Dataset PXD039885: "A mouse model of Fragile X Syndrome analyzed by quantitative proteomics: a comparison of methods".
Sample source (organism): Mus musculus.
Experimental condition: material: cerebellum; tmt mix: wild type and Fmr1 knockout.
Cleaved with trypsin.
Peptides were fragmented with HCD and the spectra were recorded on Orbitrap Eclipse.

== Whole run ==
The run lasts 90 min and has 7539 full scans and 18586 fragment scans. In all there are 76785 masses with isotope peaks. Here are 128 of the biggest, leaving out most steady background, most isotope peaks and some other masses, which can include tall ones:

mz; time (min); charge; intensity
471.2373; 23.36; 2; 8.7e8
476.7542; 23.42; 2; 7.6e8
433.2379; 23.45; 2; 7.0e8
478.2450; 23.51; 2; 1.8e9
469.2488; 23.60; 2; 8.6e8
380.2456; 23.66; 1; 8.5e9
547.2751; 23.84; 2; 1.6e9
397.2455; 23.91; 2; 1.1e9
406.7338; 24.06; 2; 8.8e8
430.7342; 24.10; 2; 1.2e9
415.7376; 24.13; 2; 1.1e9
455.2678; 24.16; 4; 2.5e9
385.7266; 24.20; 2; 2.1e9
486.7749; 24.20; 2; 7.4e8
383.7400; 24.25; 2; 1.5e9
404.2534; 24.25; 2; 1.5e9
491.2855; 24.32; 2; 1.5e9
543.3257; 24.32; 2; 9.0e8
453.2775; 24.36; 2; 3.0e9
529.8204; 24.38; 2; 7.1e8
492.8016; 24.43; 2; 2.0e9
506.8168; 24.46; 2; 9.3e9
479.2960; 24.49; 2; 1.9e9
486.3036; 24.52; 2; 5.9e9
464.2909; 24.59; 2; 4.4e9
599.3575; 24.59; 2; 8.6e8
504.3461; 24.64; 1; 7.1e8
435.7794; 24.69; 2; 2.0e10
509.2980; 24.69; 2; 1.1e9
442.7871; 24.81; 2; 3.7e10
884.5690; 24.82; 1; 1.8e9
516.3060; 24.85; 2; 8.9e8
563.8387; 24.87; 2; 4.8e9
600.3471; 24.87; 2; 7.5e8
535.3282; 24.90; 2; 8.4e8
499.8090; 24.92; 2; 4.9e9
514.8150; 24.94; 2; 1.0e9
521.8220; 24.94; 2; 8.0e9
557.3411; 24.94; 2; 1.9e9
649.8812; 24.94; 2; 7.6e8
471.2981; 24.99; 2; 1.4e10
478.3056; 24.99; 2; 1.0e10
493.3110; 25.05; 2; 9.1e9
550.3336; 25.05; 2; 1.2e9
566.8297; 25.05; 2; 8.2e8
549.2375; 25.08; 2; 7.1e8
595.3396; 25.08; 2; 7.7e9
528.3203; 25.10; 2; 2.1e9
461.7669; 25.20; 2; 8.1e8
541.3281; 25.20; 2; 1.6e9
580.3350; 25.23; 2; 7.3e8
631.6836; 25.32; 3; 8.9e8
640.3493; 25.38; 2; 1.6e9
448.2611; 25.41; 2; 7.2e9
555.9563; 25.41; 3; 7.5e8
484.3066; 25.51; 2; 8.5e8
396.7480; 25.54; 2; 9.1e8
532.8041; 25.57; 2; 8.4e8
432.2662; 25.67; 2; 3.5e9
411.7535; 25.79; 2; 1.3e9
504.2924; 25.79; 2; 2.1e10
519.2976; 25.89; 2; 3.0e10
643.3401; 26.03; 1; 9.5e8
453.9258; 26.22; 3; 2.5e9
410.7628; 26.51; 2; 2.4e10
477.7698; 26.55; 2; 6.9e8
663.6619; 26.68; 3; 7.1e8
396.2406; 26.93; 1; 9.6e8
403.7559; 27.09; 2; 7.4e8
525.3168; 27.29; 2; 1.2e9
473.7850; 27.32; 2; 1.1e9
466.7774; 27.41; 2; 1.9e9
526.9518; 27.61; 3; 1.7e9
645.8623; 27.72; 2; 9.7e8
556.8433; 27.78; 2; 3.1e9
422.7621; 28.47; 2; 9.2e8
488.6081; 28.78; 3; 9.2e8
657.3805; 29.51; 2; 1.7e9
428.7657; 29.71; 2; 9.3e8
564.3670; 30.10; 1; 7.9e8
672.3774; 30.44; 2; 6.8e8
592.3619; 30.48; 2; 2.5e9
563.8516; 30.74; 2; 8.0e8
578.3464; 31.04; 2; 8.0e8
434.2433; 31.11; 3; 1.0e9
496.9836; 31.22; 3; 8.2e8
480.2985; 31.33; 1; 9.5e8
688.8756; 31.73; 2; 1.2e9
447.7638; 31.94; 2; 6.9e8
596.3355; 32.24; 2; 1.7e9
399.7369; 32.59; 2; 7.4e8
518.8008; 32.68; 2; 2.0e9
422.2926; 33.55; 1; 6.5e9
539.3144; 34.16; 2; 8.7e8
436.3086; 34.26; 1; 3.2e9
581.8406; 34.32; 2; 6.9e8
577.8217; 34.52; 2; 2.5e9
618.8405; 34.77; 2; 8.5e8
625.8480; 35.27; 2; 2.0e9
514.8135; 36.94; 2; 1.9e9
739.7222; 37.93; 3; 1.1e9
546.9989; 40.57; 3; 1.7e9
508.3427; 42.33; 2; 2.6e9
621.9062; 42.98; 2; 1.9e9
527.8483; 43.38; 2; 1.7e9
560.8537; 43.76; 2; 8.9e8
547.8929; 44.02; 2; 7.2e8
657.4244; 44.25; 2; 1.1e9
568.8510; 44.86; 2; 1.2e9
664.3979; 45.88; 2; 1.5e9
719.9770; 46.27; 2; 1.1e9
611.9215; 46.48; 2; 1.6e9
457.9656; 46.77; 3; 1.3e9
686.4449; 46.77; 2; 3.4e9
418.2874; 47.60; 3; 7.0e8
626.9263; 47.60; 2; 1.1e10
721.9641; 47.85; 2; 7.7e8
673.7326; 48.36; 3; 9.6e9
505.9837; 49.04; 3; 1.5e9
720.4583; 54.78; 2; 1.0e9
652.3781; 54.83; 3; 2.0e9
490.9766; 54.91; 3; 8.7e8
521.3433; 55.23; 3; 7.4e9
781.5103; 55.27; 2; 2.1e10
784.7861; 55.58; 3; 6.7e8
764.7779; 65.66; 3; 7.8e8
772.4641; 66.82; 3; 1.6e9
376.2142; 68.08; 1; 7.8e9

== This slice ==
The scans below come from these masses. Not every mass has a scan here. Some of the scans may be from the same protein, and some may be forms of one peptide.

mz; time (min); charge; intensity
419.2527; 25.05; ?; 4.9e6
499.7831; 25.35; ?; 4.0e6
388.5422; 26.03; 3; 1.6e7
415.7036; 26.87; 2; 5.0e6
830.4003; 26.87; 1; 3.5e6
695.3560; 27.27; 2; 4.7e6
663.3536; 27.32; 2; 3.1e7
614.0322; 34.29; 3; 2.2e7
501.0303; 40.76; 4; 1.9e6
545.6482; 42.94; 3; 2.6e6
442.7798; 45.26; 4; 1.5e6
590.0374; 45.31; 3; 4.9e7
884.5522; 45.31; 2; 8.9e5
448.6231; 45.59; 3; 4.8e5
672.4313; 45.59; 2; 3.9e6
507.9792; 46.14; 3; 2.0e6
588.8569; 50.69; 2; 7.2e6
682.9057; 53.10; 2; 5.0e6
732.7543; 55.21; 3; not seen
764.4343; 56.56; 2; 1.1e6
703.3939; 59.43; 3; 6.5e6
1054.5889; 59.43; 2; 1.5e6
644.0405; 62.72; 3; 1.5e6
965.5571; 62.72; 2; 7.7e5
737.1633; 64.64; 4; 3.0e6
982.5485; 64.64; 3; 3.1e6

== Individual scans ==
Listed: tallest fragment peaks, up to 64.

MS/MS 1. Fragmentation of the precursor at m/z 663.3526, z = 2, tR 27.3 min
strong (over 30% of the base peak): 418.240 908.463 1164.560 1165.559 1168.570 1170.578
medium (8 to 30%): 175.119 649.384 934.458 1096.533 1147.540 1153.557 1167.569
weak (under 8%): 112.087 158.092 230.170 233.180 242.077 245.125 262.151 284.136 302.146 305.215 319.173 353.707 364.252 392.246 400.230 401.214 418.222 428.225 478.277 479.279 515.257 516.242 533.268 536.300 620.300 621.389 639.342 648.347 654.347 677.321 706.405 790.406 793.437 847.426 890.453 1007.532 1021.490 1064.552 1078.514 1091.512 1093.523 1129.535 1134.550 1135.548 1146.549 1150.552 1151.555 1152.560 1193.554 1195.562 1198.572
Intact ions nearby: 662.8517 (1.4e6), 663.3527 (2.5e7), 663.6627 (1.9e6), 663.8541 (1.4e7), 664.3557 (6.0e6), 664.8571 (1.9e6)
Annotated peaks: y1 at 175.119, y2 at 262.151, y3 at 319.173, y4 at 418.240, y5 at 533.268, y6 at 620.300, y7 at 677.321, y8 at 790.406, y9 at 847.426, y10 at 934.458, b1 at 392.246, b2 at 479.279, b3 at 536.300, b4 at 649.384, b5 at 706.405, b6 at 793.437, b7 at 908.463, b8 at 1007.532, b9 at 1064.552, y1-NH3 at 158.092, y2-NH3 at 245.125, y3-NH3 at 302.146, y4-H2O at 400.230, y4-NH3 at 401.214, y5-H2O at 515.257, y5-NH3 at 516.242, b7-H2O at 890.453, a1 at 364.252, a4 at 621.389, precursor-H2O^2 at 654.347, imm. R-NH3 at 112.087, tag ion at 305.215
Ranking: {"[+304.2071]-SSGLGSDVGSR": "confident"}
From: Myotubularin-related protein 5 (Sbf1, Q6ZPE2)

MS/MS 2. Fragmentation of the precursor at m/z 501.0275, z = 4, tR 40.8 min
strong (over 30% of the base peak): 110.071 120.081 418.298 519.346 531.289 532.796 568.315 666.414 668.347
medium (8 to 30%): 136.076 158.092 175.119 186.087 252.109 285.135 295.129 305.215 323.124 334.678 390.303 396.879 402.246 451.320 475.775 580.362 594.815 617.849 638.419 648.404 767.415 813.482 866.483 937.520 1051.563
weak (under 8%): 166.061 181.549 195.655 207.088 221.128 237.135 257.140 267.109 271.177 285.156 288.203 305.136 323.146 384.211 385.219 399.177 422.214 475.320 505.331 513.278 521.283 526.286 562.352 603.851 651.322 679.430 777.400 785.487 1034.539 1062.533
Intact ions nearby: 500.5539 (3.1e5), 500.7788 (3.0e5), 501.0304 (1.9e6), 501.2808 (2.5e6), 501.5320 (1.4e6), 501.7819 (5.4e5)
Annotated peaks: y1 at 175.119, y2 at 288.203, y3 at 402.246, y4 at 531.289, y5 at 668.347, y5^2 at 334.678, y6 at 767.415, y6^2 at 384.211, y7 at 866.483, y8 at 937.520, y9 at 1051.563, y9^2 at 526.286, y10^2 at 594.815, y10^3 at 396.879, b1 at 418.298, b2 at 519.346, b3 at 666.414, b4 at 813.482, b5^2 at 475.775, b6^2 at 532.796, b7^2 at 568.315, b8^2 at 617.849, y1-NH3 at 158.092, y2-NH3 at 271.177, y3-NH3 at 385.219, y4-H2O at 513.278, y4-H2O^2 at 257.140, y5-NH3 at 651.322, y9-NH3 at 1034.539, b3-H2O at 648.404, a1 at 390.303, a3 at 638.419, a4 at 785.487, int. NA at 186.087, int. VH at 237.135, int. HN at 252.109, int. HE at 267.109, int. FH at 285.135, int. NAV at 285.156, int. HNA at 323.146, int. FHN at 399.177, int. HNAV at 422.214, imm. H at 110.071, imm. F at 120.081, tag ion at 305.215
Ranking: {"[+304.2071]-ITFFHNAVVHENLR": "probable"}
From: DnaJ homolog subfamily C member 16 (Dnajc16, Q80TN4)

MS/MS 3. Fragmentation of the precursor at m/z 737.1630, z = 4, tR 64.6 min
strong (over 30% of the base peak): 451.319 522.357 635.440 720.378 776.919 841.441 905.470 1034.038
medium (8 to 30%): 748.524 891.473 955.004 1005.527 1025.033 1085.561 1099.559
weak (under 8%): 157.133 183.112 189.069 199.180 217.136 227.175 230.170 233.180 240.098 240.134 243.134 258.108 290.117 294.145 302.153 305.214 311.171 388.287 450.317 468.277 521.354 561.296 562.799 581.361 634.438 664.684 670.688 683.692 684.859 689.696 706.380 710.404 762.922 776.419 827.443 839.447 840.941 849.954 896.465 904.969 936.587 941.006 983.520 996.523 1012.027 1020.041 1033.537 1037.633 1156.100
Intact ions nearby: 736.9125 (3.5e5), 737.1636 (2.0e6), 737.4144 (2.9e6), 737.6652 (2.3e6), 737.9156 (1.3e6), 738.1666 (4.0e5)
Annotated peaks: y1 at 451.319, y2 at 522.357, y3 at 635.440, y4 at 748.524, y6 at 936.587, y7 at 1037.633, b1 at 468.277, b2 at 581.361, b3 at 710.404, b4 at 839.447, b6^2 at 562.799, b8^2 at 684.859, b9^2 at 720.378, b10^2 at 776.919, b11^2 at 841.441, b12^2 at 905.470, b13^2 at 955.004, b14^2 at 1005.527, b15^2 at 1034.038, b16^2 at 1099.559, b17^2 at 1156.100, b12-H2O^2 at 896.465, b14-H2O^2 at 996.523, b15-H2O^2 at 1025.033, int. GM at 189.069, int. LL-CO at 199.180, int. LL at 227.175, int. EQ-H2O at 240.098, int. LE at 243.134, int. EQ at 258.108, int. TGM at 290.117, int. GML at 302.153, tag ion at 305.214
Ranking: {"[+304.2071]-YLEEERPFAIEQVTGMLLAK[+304.2071]": "confident"}
From: Heat shock 70 kDa protein 4L (Hspa4l, P48722)

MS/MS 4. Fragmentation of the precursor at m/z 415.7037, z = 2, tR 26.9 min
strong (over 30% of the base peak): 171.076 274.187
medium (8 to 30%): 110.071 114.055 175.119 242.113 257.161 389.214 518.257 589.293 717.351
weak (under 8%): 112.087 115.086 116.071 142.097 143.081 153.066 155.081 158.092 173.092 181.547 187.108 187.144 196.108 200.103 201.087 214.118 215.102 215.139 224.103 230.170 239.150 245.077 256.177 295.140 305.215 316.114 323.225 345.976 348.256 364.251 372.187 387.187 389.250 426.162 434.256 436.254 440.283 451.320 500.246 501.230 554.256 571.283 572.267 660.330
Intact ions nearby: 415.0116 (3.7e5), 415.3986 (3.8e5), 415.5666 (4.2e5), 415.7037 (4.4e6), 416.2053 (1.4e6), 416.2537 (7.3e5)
Annotated peaks: y1 at 175.119, y2 at 274.187, y3 at 389.214, y4 at 518.257, y5 at 589.293, y6 at 660.330, y7 at 717.351, b1 at 114.055, b2 at 171.076, b3 at 242.113, y1-NH3 at 158.092, y2-H2O at 256.177, y2-NH3 at 257.161, y3-NH3 at 372.187, y4-H2O at 500.246, y4-NH3 at 501.230, y5-H2O at 571.283, y5-NH3 at 572.267, b2-H2O at 153.066, b3-H2O at 224.103, b4-H2O at 295.140, a2 at 143.081, a3 at 214.118, int. AE-CO at 173.092, int. DV-CO at 187.108, int. GAA at 200.103, int. AE at 201.087, int. DV at 215.102, int. ED at 245.077, int. AED at 316.114, imm. R-NH3 at 112.087
Ranking: {"[+42.0106]-AGAAEDVR": "confident"}
From: Pre-rRNA-processing protein TSR2 homolog (Tsr2, Q8C8T8)

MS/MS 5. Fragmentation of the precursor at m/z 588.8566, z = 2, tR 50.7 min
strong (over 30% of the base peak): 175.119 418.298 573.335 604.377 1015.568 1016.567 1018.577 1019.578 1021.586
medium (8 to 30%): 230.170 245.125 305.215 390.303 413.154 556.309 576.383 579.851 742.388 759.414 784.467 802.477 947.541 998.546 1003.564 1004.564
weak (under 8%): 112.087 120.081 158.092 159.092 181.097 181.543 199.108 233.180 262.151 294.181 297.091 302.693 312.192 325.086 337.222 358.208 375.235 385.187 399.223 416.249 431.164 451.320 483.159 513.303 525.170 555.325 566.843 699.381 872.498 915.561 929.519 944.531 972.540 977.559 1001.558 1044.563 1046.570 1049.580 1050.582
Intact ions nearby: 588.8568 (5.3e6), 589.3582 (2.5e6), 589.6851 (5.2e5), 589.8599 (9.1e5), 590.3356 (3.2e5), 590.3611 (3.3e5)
Annotated peaks: y1 at 175.119, y2 at 262.151, y3 at 375.235, y5 at 573.335, y6 at 759.414, b1 at 418.298, b2 at 604.377, b4 at 802.477, b5 at 915.561, y1-NH3 at 158.092, y2-NH3 at 245.125, y3-NH3 at 358.208, y5-H2O at 555.325, y5-NH3 at 556.309, y6-NH3 at 742.388, b4-H2O at 784.467, a1 at 390.303, a2 at 576.383, precursor-H2O^2 at 579.851, int. PTL-H2O at 294.181, int. PTL at 312.192, int. WPT at 385.187, int. PTLS at 399.223, imm. R-NH3 at 112.087, imm. W at 159.092, tag ion at 305.215
Ranking: {"[+304.2071]-LWPTLSR": "confident"}
From: Myotubularin-related protein 5 (Sbf1, Q6ZPE2)

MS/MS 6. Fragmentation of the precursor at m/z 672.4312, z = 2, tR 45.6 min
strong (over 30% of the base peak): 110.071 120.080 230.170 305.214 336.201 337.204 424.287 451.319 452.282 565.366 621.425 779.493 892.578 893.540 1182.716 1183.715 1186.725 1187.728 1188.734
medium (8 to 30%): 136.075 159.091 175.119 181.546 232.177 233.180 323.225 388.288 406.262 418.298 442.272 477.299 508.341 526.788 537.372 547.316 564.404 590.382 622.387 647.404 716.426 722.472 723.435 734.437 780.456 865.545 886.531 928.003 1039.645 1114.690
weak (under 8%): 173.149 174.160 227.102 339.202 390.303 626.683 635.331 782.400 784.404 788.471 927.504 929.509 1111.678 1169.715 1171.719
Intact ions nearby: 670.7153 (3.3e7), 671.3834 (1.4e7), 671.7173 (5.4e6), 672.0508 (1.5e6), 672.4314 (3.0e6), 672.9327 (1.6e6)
Annotated peaks: y1 at 451.319, y2 at 564.404, y3 at 621.425, y4 at 722.472, y5 at 779.493, y6 at 892.578, b1 at 452.282, b2 at 565.366, b3 at 622.387, b4 at 723.435, b5 at 780.456, b6 at 893.540, a1 at 424.287, a2 at 537.372, a6 at 865.545, imm. F at 120.080, tag ion at 305.214
Ranking: {"[+304.2071]-FIGTGIK[+304.2071]": "confident"}
From: Autophagy-related protein 2 homolog B (Atg2b, Q80XK6)

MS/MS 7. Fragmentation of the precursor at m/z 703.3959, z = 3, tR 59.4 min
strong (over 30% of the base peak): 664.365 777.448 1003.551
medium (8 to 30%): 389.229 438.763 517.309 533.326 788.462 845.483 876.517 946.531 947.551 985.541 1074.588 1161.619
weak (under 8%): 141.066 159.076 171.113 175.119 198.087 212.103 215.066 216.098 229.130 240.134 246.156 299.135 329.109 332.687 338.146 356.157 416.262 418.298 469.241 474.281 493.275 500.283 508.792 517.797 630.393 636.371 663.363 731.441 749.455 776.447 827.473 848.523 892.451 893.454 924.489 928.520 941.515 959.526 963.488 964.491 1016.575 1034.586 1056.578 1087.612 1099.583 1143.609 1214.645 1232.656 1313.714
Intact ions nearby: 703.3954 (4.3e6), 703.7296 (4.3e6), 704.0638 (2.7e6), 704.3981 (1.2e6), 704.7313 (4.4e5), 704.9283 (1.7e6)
Annotated peaks: y1 at 175.119, y2 at 246.156, y4 at 416.262, y5 at 517.309, y6 at 630.393, y7 at 731.441, y8 at 788.462, y9 at 845.483, y10 at 946.531, y11 at 1003.551, y12 at 1074.588, y13 at 1161.619, y14 at 1232.656, b1 at 418.298, b2 at 533.326, b3 at 664.365, b4 at 777.448, b5 at 876.517, b6 at 947.551, b7 at 1034.586, y2-NH3 at 229.130, y5-NH3 at 500.283, y9-H2O at 827.473, y10-H2O at 928.520, y11-H2O at 985.541, y11-H2O^2 at 493.275, y12-H2O at 1056.578, y13-H2O at 1143.609, y14-H2O at 1214.645, y15-H2O at 1313.714, b7-H2O at 1016.575, b8-H2O at 1087.612, a3 at 636.371, a4 at 749.455, a5 at 848.523, int. AS-H2O at 141.066, int. AS at 159.076, int. VA at 171.113, int. SAG-H2O at 198.087, int. SAG at 216.098
Ranking: {"[+304.2071]-LDMLVASAGTGGTITGIAR": "confident"}
From: Cystathionine beta-synthase (Cbs, Q91WT9)

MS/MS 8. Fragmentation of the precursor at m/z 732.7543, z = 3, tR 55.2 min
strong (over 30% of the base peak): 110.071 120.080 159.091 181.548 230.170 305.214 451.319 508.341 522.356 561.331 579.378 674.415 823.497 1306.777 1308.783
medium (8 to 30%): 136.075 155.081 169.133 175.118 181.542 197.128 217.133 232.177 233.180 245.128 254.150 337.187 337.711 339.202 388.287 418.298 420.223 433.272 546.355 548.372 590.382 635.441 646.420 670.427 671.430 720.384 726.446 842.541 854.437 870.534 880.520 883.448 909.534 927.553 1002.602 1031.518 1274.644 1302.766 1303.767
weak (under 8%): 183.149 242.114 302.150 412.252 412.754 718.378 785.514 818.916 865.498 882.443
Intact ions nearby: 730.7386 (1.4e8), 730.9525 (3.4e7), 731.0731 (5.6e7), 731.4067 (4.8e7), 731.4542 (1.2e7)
Annotated peaks: y1 at 451.319, y2 at 508.341, y3 at 579.378, y4 at 726.446, y5 at 823.497, y5^2 at 412.252, y6 at 880.520, b1 at 433.272, b2 at 561.331, b3 at 674.415, b5 at 870.534, b6 at 927.553, a3 at 646.420, a5 at 842.541, int. GP at 155.081, int. PV-CO at 169.133, int. PV at 197.128, int. PF-CO at 217.133, int. PF at 245.128, int. PVG at 254.150, int. GPF at 302.150, int. QLP at 339.202, imm. F at 120.080, imm. W at 159.091, tag ion at 305.214, y5^2 M+1 at 412.754
Ranking: {"[+304.2071]-QQLPVGTTWGPFAGK[+304.2071] isolated at M+1": "confident"}
From: Zinc finger protein ZFPM2 (Zfpm2, Q8CCH7)

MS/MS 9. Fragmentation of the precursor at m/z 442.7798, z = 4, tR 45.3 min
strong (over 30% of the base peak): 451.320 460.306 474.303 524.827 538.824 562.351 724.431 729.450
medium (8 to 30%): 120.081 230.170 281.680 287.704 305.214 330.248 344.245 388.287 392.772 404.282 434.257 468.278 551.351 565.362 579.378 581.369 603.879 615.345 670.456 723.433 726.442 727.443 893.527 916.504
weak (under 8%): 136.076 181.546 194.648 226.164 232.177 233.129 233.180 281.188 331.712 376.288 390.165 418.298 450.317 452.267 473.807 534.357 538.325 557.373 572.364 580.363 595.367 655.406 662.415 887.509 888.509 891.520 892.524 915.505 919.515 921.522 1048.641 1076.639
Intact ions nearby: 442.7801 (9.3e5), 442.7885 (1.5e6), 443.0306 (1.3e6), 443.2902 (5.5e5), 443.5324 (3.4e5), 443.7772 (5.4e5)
Annotated peaks: y1 at 451.320, y1^2 at 226.164, y2 at 579.378, b1 at 418.298, b2^2 at 287.704, b3^2 at 344.245, b4^2 at 392.772, b5^2 at 474.303, b6 at 1076.639, b6^2 at 538.824, b7^2 at 595.367, y2-NH3 at 562.351, y2-NH3^2 at 281.680, b2-NH3 at 557.373, b3-NH3 at 670.456, a6 at 1048.641, int. PYE at 390.165, imm. Y at 136.076, tag ion at 305.214
Ranking: {"[+304.2071]-IRLPYELQK[+304.2071]": "confident"}
From: Heat shock 70 kDa protein 4L (Hspa4l, P48722)

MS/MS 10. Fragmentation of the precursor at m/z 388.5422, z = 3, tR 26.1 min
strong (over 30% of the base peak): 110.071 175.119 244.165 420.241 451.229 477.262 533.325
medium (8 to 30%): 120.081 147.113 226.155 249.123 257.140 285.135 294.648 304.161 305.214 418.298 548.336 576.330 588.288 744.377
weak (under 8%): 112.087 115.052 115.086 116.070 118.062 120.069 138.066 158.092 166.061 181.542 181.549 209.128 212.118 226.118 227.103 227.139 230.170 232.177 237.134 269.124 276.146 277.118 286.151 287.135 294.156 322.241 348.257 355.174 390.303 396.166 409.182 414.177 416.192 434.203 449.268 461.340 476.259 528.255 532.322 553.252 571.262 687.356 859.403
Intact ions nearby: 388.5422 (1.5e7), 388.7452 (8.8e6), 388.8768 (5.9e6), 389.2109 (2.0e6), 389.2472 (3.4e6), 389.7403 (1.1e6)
Annotated peaks: y1 at 175.119, y2 at 304.161, y3 at 451.229, y3^2 at 226.118, y4 at 588.288, y4^2 at 294.648, y5 at 687.356, y6 at 744.377, b1 at 420.241, b2 at 477.262, b3 at 576.330, y1-NH3 at 158.092, y2-H2O at 286.151, y2-NH3 at 287.135, y3-NH3 at 434.203, y4-NH3 at 571.262, a2 at 449.268, a3 at 548.336, int. VH at 237.134, int. FE-CO at 249.123, int. HF-CO at 257.140, int. FE at 277.118, int. HF at 285.135, int. GVH at 294.156, int. HFE-H2O at 396.166, int. HFE at 414.177, imm. H at 110.071, imm. R-NH3 at 112.087, imm. F at 120.081, tag ion at 305.214
Ranking: {"[+304.2071]-DGVHFER": "confident"}
From: Phosphoethanolamine/phosphocholine phosphatase (Phospho1, Q8R2H9)

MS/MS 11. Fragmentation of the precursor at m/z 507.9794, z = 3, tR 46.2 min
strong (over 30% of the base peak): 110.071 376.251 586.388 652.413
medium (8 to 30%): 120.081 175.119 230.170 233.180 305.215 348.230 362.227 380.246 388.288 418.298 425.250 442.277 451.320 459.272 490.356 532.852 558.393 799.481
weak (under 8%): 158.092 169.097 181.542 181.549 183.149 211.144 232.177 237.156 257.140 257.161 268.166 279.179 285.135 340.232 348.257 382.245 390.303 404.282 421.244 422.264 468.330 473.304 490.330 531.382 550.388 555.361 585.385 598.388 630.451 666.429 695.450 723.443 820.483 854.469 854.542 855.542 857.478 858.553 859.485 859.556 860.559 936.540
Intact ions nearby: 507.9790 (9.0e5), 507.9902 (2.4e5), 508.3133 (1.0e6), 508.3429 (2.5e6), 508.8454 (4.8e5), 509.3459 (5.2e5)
Annotated peaks: y1 at 175.119, y4 at 442.277, y5 at 555.361, y6 at 652.413, y7 at 799.481, y8 at 936.540, b1 at 376.251, b2 at 473.304, b3 at 586.388, b4 at 723.443, b4^2 at 362.227, y1-NH3 at 158.092, y2-NH3 at 257.161, y4-NH3 at 425.250, a1 at 348.257, a3 at 558.393, a4 at 695.450, int. PA at 169.097, int. PL-CO at 183.149, int. PL at 211.144, int. HF-CO at 257.140, int. PAV at 268.166, int. HF at 285.135, imm. H at 110.071, imm. F at 120.081, tag ion at 305.215
Ranking: {"[+304.2071]-APLHFPIPAVR": "confident"}
From: Autophagy-related protein 2 homolog B (Atg2b, Q80XK6)

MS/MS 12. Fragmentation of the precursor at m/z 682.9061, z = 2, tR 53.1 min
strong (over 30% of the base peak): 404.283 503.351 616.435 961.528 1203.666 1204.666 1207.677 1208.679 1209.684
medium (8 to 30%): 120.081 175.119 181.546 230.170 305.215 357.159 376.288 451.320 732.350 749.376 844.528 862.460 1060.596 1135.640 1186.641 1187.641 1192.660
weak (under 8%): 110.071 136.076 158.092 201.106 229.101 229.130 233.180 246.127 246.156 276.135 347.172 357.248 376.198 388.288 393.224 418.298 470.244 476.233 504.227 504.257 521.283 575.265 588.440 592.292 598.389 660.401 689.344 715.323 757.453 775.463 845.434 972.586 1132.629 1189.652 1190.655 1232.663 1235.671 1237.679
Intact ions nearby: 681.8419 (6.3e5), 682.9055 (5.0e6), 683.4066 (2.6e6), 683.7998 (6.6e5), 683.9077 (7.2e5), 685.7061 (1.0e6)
Annotated peaks: y1 at 175.119, y2 at 246.156, y3 at 393.224, y4 at 521.283, y6 at 749.376, y7 at 862.460, y8 at 961.528, b1 at 404.283, b2 at 503.351, b3 at 616.435, b5 at 844.528, b6 at 972.586, y1-NH3 at 158.092, y2-NH3 at 229.130, y3-NH3 at 376.198, y4-NH3 at 504.257, y6-NH3 at 732.350, y7-NH3 at 845.434, a1 at 376.288, a3 at 588.440, int. QFA at 347.172, int. PMQ at 357.159, int. LPMQ at 470.244, int. PMQF at 504.227, int. PMQFA at 575.265, imm. F at 120.081, tag ion at 305.215
Ranking: {"[+304.2071]-VVLPMQFAR": "confident"}
From: Trafficking protein particle complex subunit 10 (Trappc10, Q3TLI0)

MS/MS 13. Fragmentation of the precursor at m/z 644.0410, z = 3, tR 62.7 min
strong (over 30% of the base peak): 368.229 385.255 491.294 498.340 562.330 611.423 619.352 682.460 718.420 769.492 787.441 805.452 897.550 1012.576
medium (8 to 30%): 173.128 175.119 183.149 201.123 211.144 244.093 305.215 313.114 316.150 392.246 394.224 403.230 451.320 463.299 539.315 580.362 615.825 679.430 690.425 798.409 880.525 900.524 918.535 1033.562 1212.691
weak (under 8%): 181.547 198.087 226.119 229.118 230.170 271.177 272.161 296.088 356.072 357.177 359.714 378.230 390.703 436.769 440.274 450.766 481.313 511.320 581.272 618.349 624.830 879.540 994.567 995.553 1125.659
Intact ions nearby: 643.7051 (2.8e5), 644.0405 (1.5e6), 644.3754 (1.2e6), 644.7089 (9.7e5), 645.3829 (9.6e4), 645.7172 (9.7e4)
Annotated peaks: y1 at 175.119, y3 at 385.255, y4 at 498.340, y5 at 611.423, y6 at 682.460, y7 at 769.492, y8 at 897.550, y9 at 1012.576, y10 at 1125.659, y11 at 1212.691, b1 at 491.294, b2 at 562.330, b3 at 619.352, b4 at 718.420, b5 at 805.452, b6 at 918.535, b7 at 1033.562, y2-NH3 at 271.177, y3-NH3 at 368.229, y4-NH3 at 481.313, y8-H2O at 879.540, y8-NH3 at 880.525, y8-H2O^2 at 440.274, y9-H2O at 994.567, y9-NH3 at 995.553, b5-H2O at 787.441, b6-H2O at 900.524, a1 at 463.299, a4 at 690.425, int. SL-CO at 173.128, int. LP-CO at 183.149, int. SL at 201.123, int. LP at 211.144, int. LD at 229.118, int. DQ at 244.093, int. SAL at 272.161, int. SLD at 316.150, int. LDQ at 357.177, tag ion at 305.215
Ranking: {"[+304.2071]-WAGVSLDQSALLPLR": "confident"}
From: Adenylate cyclase type 9 (Adcy9, P51830)

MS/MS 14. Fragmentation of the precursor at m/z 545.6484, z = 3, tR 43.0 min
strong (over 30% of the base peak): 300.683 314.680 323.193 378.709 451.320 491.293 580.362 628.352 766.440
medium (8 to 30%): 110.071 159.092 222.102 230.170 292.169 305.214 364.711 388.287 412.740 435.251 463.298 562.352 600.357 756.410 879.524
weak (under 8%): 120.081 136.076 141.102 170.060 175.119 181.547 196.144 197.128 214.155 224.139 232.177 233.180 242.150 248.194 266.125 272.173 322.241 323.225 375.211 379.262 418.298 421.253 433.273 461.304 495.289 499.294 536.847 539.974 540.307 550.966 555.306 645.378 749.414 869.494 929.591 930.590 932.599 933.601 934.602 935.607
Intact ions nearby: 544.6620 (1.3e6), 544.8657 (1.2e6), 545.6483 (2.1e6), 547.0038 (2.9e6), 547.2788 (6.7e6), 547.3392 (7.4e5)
Annotated peaks: y1 at 451.320, y2 at 580.362, y3 at 766.440, y4 at 879.524, b1 at 491.293, b2 at 628.352, b2^2 at 314.680, b3 at 756.410, b3^2 at 378.709, b4 at 869.494, b4^2 at 435.251, y2-H2O at 562.352, y3-NH3 at 749.414, y3-NH3^2 at 375.211, y5-H2O^2 at 495.289, a1 at 463.298, a2 at 600.357, precursor-NH3^3 at 539.974, int. QL-CO at 214.155, int. QL at 242.150, int. HQ at 266.125, imm. H at 110.071, imm. W at 159.092, tag ion at 305.214, precursor-NH3^3 M+1 at 540.307
Ranking: {"[+304.2071]-WHQLWEK[+304.2071]": "confident"}
From: Myotubularin-related protein 13 (Sbf2, E9PXF8)

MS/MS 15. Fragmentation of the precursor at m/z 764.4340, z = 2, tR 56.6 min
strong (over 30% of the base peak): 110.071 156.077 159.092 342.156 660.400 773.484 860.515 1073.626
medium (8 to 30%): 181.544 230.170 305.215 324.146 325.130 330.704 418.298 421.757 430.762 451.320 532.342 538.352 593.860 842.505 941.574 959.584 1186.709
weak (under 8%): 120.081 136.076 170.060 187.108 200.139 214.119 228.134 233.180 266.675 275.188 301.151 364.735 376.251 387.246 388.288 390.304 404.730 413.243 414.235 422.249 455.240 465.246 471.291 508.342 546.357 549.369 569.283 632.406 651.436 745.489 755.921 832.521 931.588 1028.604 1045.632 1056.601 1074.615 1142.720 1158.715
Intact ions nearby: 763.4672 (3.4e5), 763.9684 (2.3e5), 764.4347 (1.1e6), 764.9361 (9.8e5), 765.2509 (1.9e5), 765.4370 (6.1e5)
Annotated peaks: y1 at 156.077, y2 at 342.156, y3 at 455.240, y4 at 569.283, b1 at 418.298, b2 at 532.342, b3 at 660.400, b4 at 773.484, b5 at 860.515, b6 at 959.584, b7 at 1073.626, b8 at 1186.709, y2-H2O at 324.146, b5-H2O at 842.505, b6-H2O at 941.574, b7-NH3 at 1056.601, a1 at 390.304, a3 at 632.406, a4 at 745.489, a5 at 832.521, a6 at 931.588, a7 at 1045.632, a8 at 1158.715, precursor-NH3^2 at 755.921, int. SV at 187.108, int. NL-CO at 200.139, int. VN at 214.119, int. NL at 228.134, int. SVN at 301.151, int. LSVN at 414.235, imm. H at 110.071, imm. W at 159.092, tag ion at 305.215
Ranking: {"[+304.2071]-LNQLSVNLWH": "confident"}
From: VPS35 endosomal protein-sorting factor-like (Vps35l, Q8BWQ6)

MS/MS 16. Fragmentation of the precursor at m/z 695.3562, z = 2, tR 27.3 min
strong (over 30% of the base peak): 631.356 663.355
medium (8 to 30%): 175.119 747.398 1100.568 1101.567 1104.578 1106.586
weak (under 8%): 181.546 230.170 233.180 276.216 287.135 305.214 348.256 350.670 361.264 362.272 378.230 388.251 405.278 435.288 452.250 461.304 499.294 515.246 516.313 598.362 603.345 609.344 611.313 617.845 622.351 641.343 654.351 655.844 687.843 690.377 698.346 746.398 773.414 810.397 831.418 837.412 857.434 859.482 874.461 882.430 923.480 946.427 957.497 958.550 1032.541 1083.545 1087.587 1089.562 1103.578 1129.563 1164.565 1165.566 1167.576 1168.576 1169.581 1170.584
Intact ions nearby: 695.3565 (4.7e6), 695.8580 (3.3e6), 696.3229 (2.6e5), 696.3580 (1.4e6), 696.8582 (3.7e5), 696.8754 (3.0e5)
Annotated peaks: y1 at 175.119, y4 at 516.313, y5 at 603.345, y6 at 690.377, y7 at 837.412, b1 at 452.250, y2-NH3 at 287.135, y7-CH4SO at 773.414, y8-CH4SO at 874.461, b5-CH4SO at 810.397, b6-CH4SO at 923.480, precursor-CH4SO^2 at 663.355, tag ion at 305.214
Ranking: {"[+304.2071]-M[+15.9949]TM[+15.9949]SSLVER": "probable"}
From: Myotubularin-related protein 5 (Sbf1, Q6ZPE2)

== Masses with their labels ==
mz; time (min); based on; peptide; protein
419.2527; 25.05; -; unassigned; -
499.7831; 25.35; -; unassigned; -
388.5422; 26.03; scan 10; [+304.2071]-DGVHFER; Phospho1
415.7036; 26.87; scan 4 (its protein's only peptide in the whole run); [+42.0106]-AGAAEDVR; Tsr2 (rests on one peptide)
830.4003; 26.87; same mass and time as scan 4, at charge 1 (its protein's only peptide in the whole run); [+42.0106]-AGAAEDVR; Tsr2 (rests on one peptide)
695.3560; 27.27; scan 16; [+304.2071]-M[+15.9949]TM[+15.9949]SSLVER; Sbf1
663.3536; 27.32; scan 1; [+304.2071]-SSGLGSDVGSR; Sbf1
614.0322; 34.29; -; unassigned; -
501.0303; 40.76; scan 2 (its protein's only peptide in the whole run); [+304.2071]-ITFFHNAVVHENLR; Dnajc16 (rests on one peptide)
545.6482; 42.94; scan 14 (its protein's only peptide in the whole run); [+304.2071]-WHQLWEK[+304.2071]; Sbf2 (rests on one peptide)
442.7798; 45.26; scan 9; [+304.2071]-IRLPYELQK[+304.2071]; Hspa4l
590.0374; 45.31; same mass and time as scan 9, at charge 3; [+304.2071]-IRLPYELQK[+304.2071]; Hspa4l
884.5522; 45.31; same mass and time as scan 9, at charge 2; [+304.2071]-IRLPYELQK[+304.2071]; Hspa4l
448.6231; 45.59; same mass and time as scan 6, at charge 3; [+304.2071]-FIGTGIK[+304.2071]; Atg2b
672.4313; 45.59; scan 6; [+304.2071]-FIGTGIK[+304.2071]; Atg2b
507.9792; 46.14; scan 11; [+304.2071]-APLHFPIPAVR; Atg2b
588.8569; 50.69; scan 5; [+304.2071]-LWPTLSR; Sbf1
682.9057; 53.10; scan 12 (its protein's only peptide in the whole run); [+304.2071]-VVLPMQFAR; Trappc10 (rests on one peptide)
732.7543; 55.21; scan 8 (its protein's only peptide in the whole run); [+304.2071]-QQLPVGTTWGPFAGK[+304.2071] isolated at M+1; Zfpm2 (rests on one peptide)
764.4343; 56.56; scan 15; [+304.2071]-LNQLSVNLWH; Vps35l
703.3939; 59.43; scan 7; [+304.2071]-LDMLVASAGTGGTITGIAR; Cbs
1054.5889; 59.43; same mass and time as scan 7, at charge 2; [+304.2071]-LDMLVASAGTGGTITGIAR; Cbs
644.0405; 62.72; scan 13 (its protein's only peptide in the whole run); [+304.2071]-WAGVSLDQSALLPLR; Adcy9 (rests on one peptide)
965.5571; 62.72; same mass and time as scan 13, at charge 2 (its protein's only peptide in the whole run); [+304.2071]-WAGVSLDQSALLPLR; Adcy9 (rests on one peptide)
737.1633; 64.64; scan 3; [+304.2071]-YLEEERPFAIEQVTGMLLAK[+304.2071]; Hspa4l
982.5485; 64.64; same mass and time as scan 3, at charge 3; [+304.2071]-YLEEERPFAIEQVTGMLLAK[+304.2071]; Hspa4l

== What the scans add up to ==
- Scans 1, 5 and 16: 3 peptides of Myotubularin-related protein 5 (Sbf1, Q6ZPE2). These scans cover residues 733-739, 1116-1124 and 1287-1297 of its 1867 residues.
- Scans 3 and 9: 2 peptides of Heat shock 70 kDa protein 4L (Hspa4l, P48722). These scans cover residues 85-93 and 105-124 of its 838 residues.
- Scans 6 and 11: 2 peptides of Autophagy-related protein 2 homolog B (Atg2b, Q80XK6). These scans cover residues 577-583 and 1536-1546 of its 2075 residues.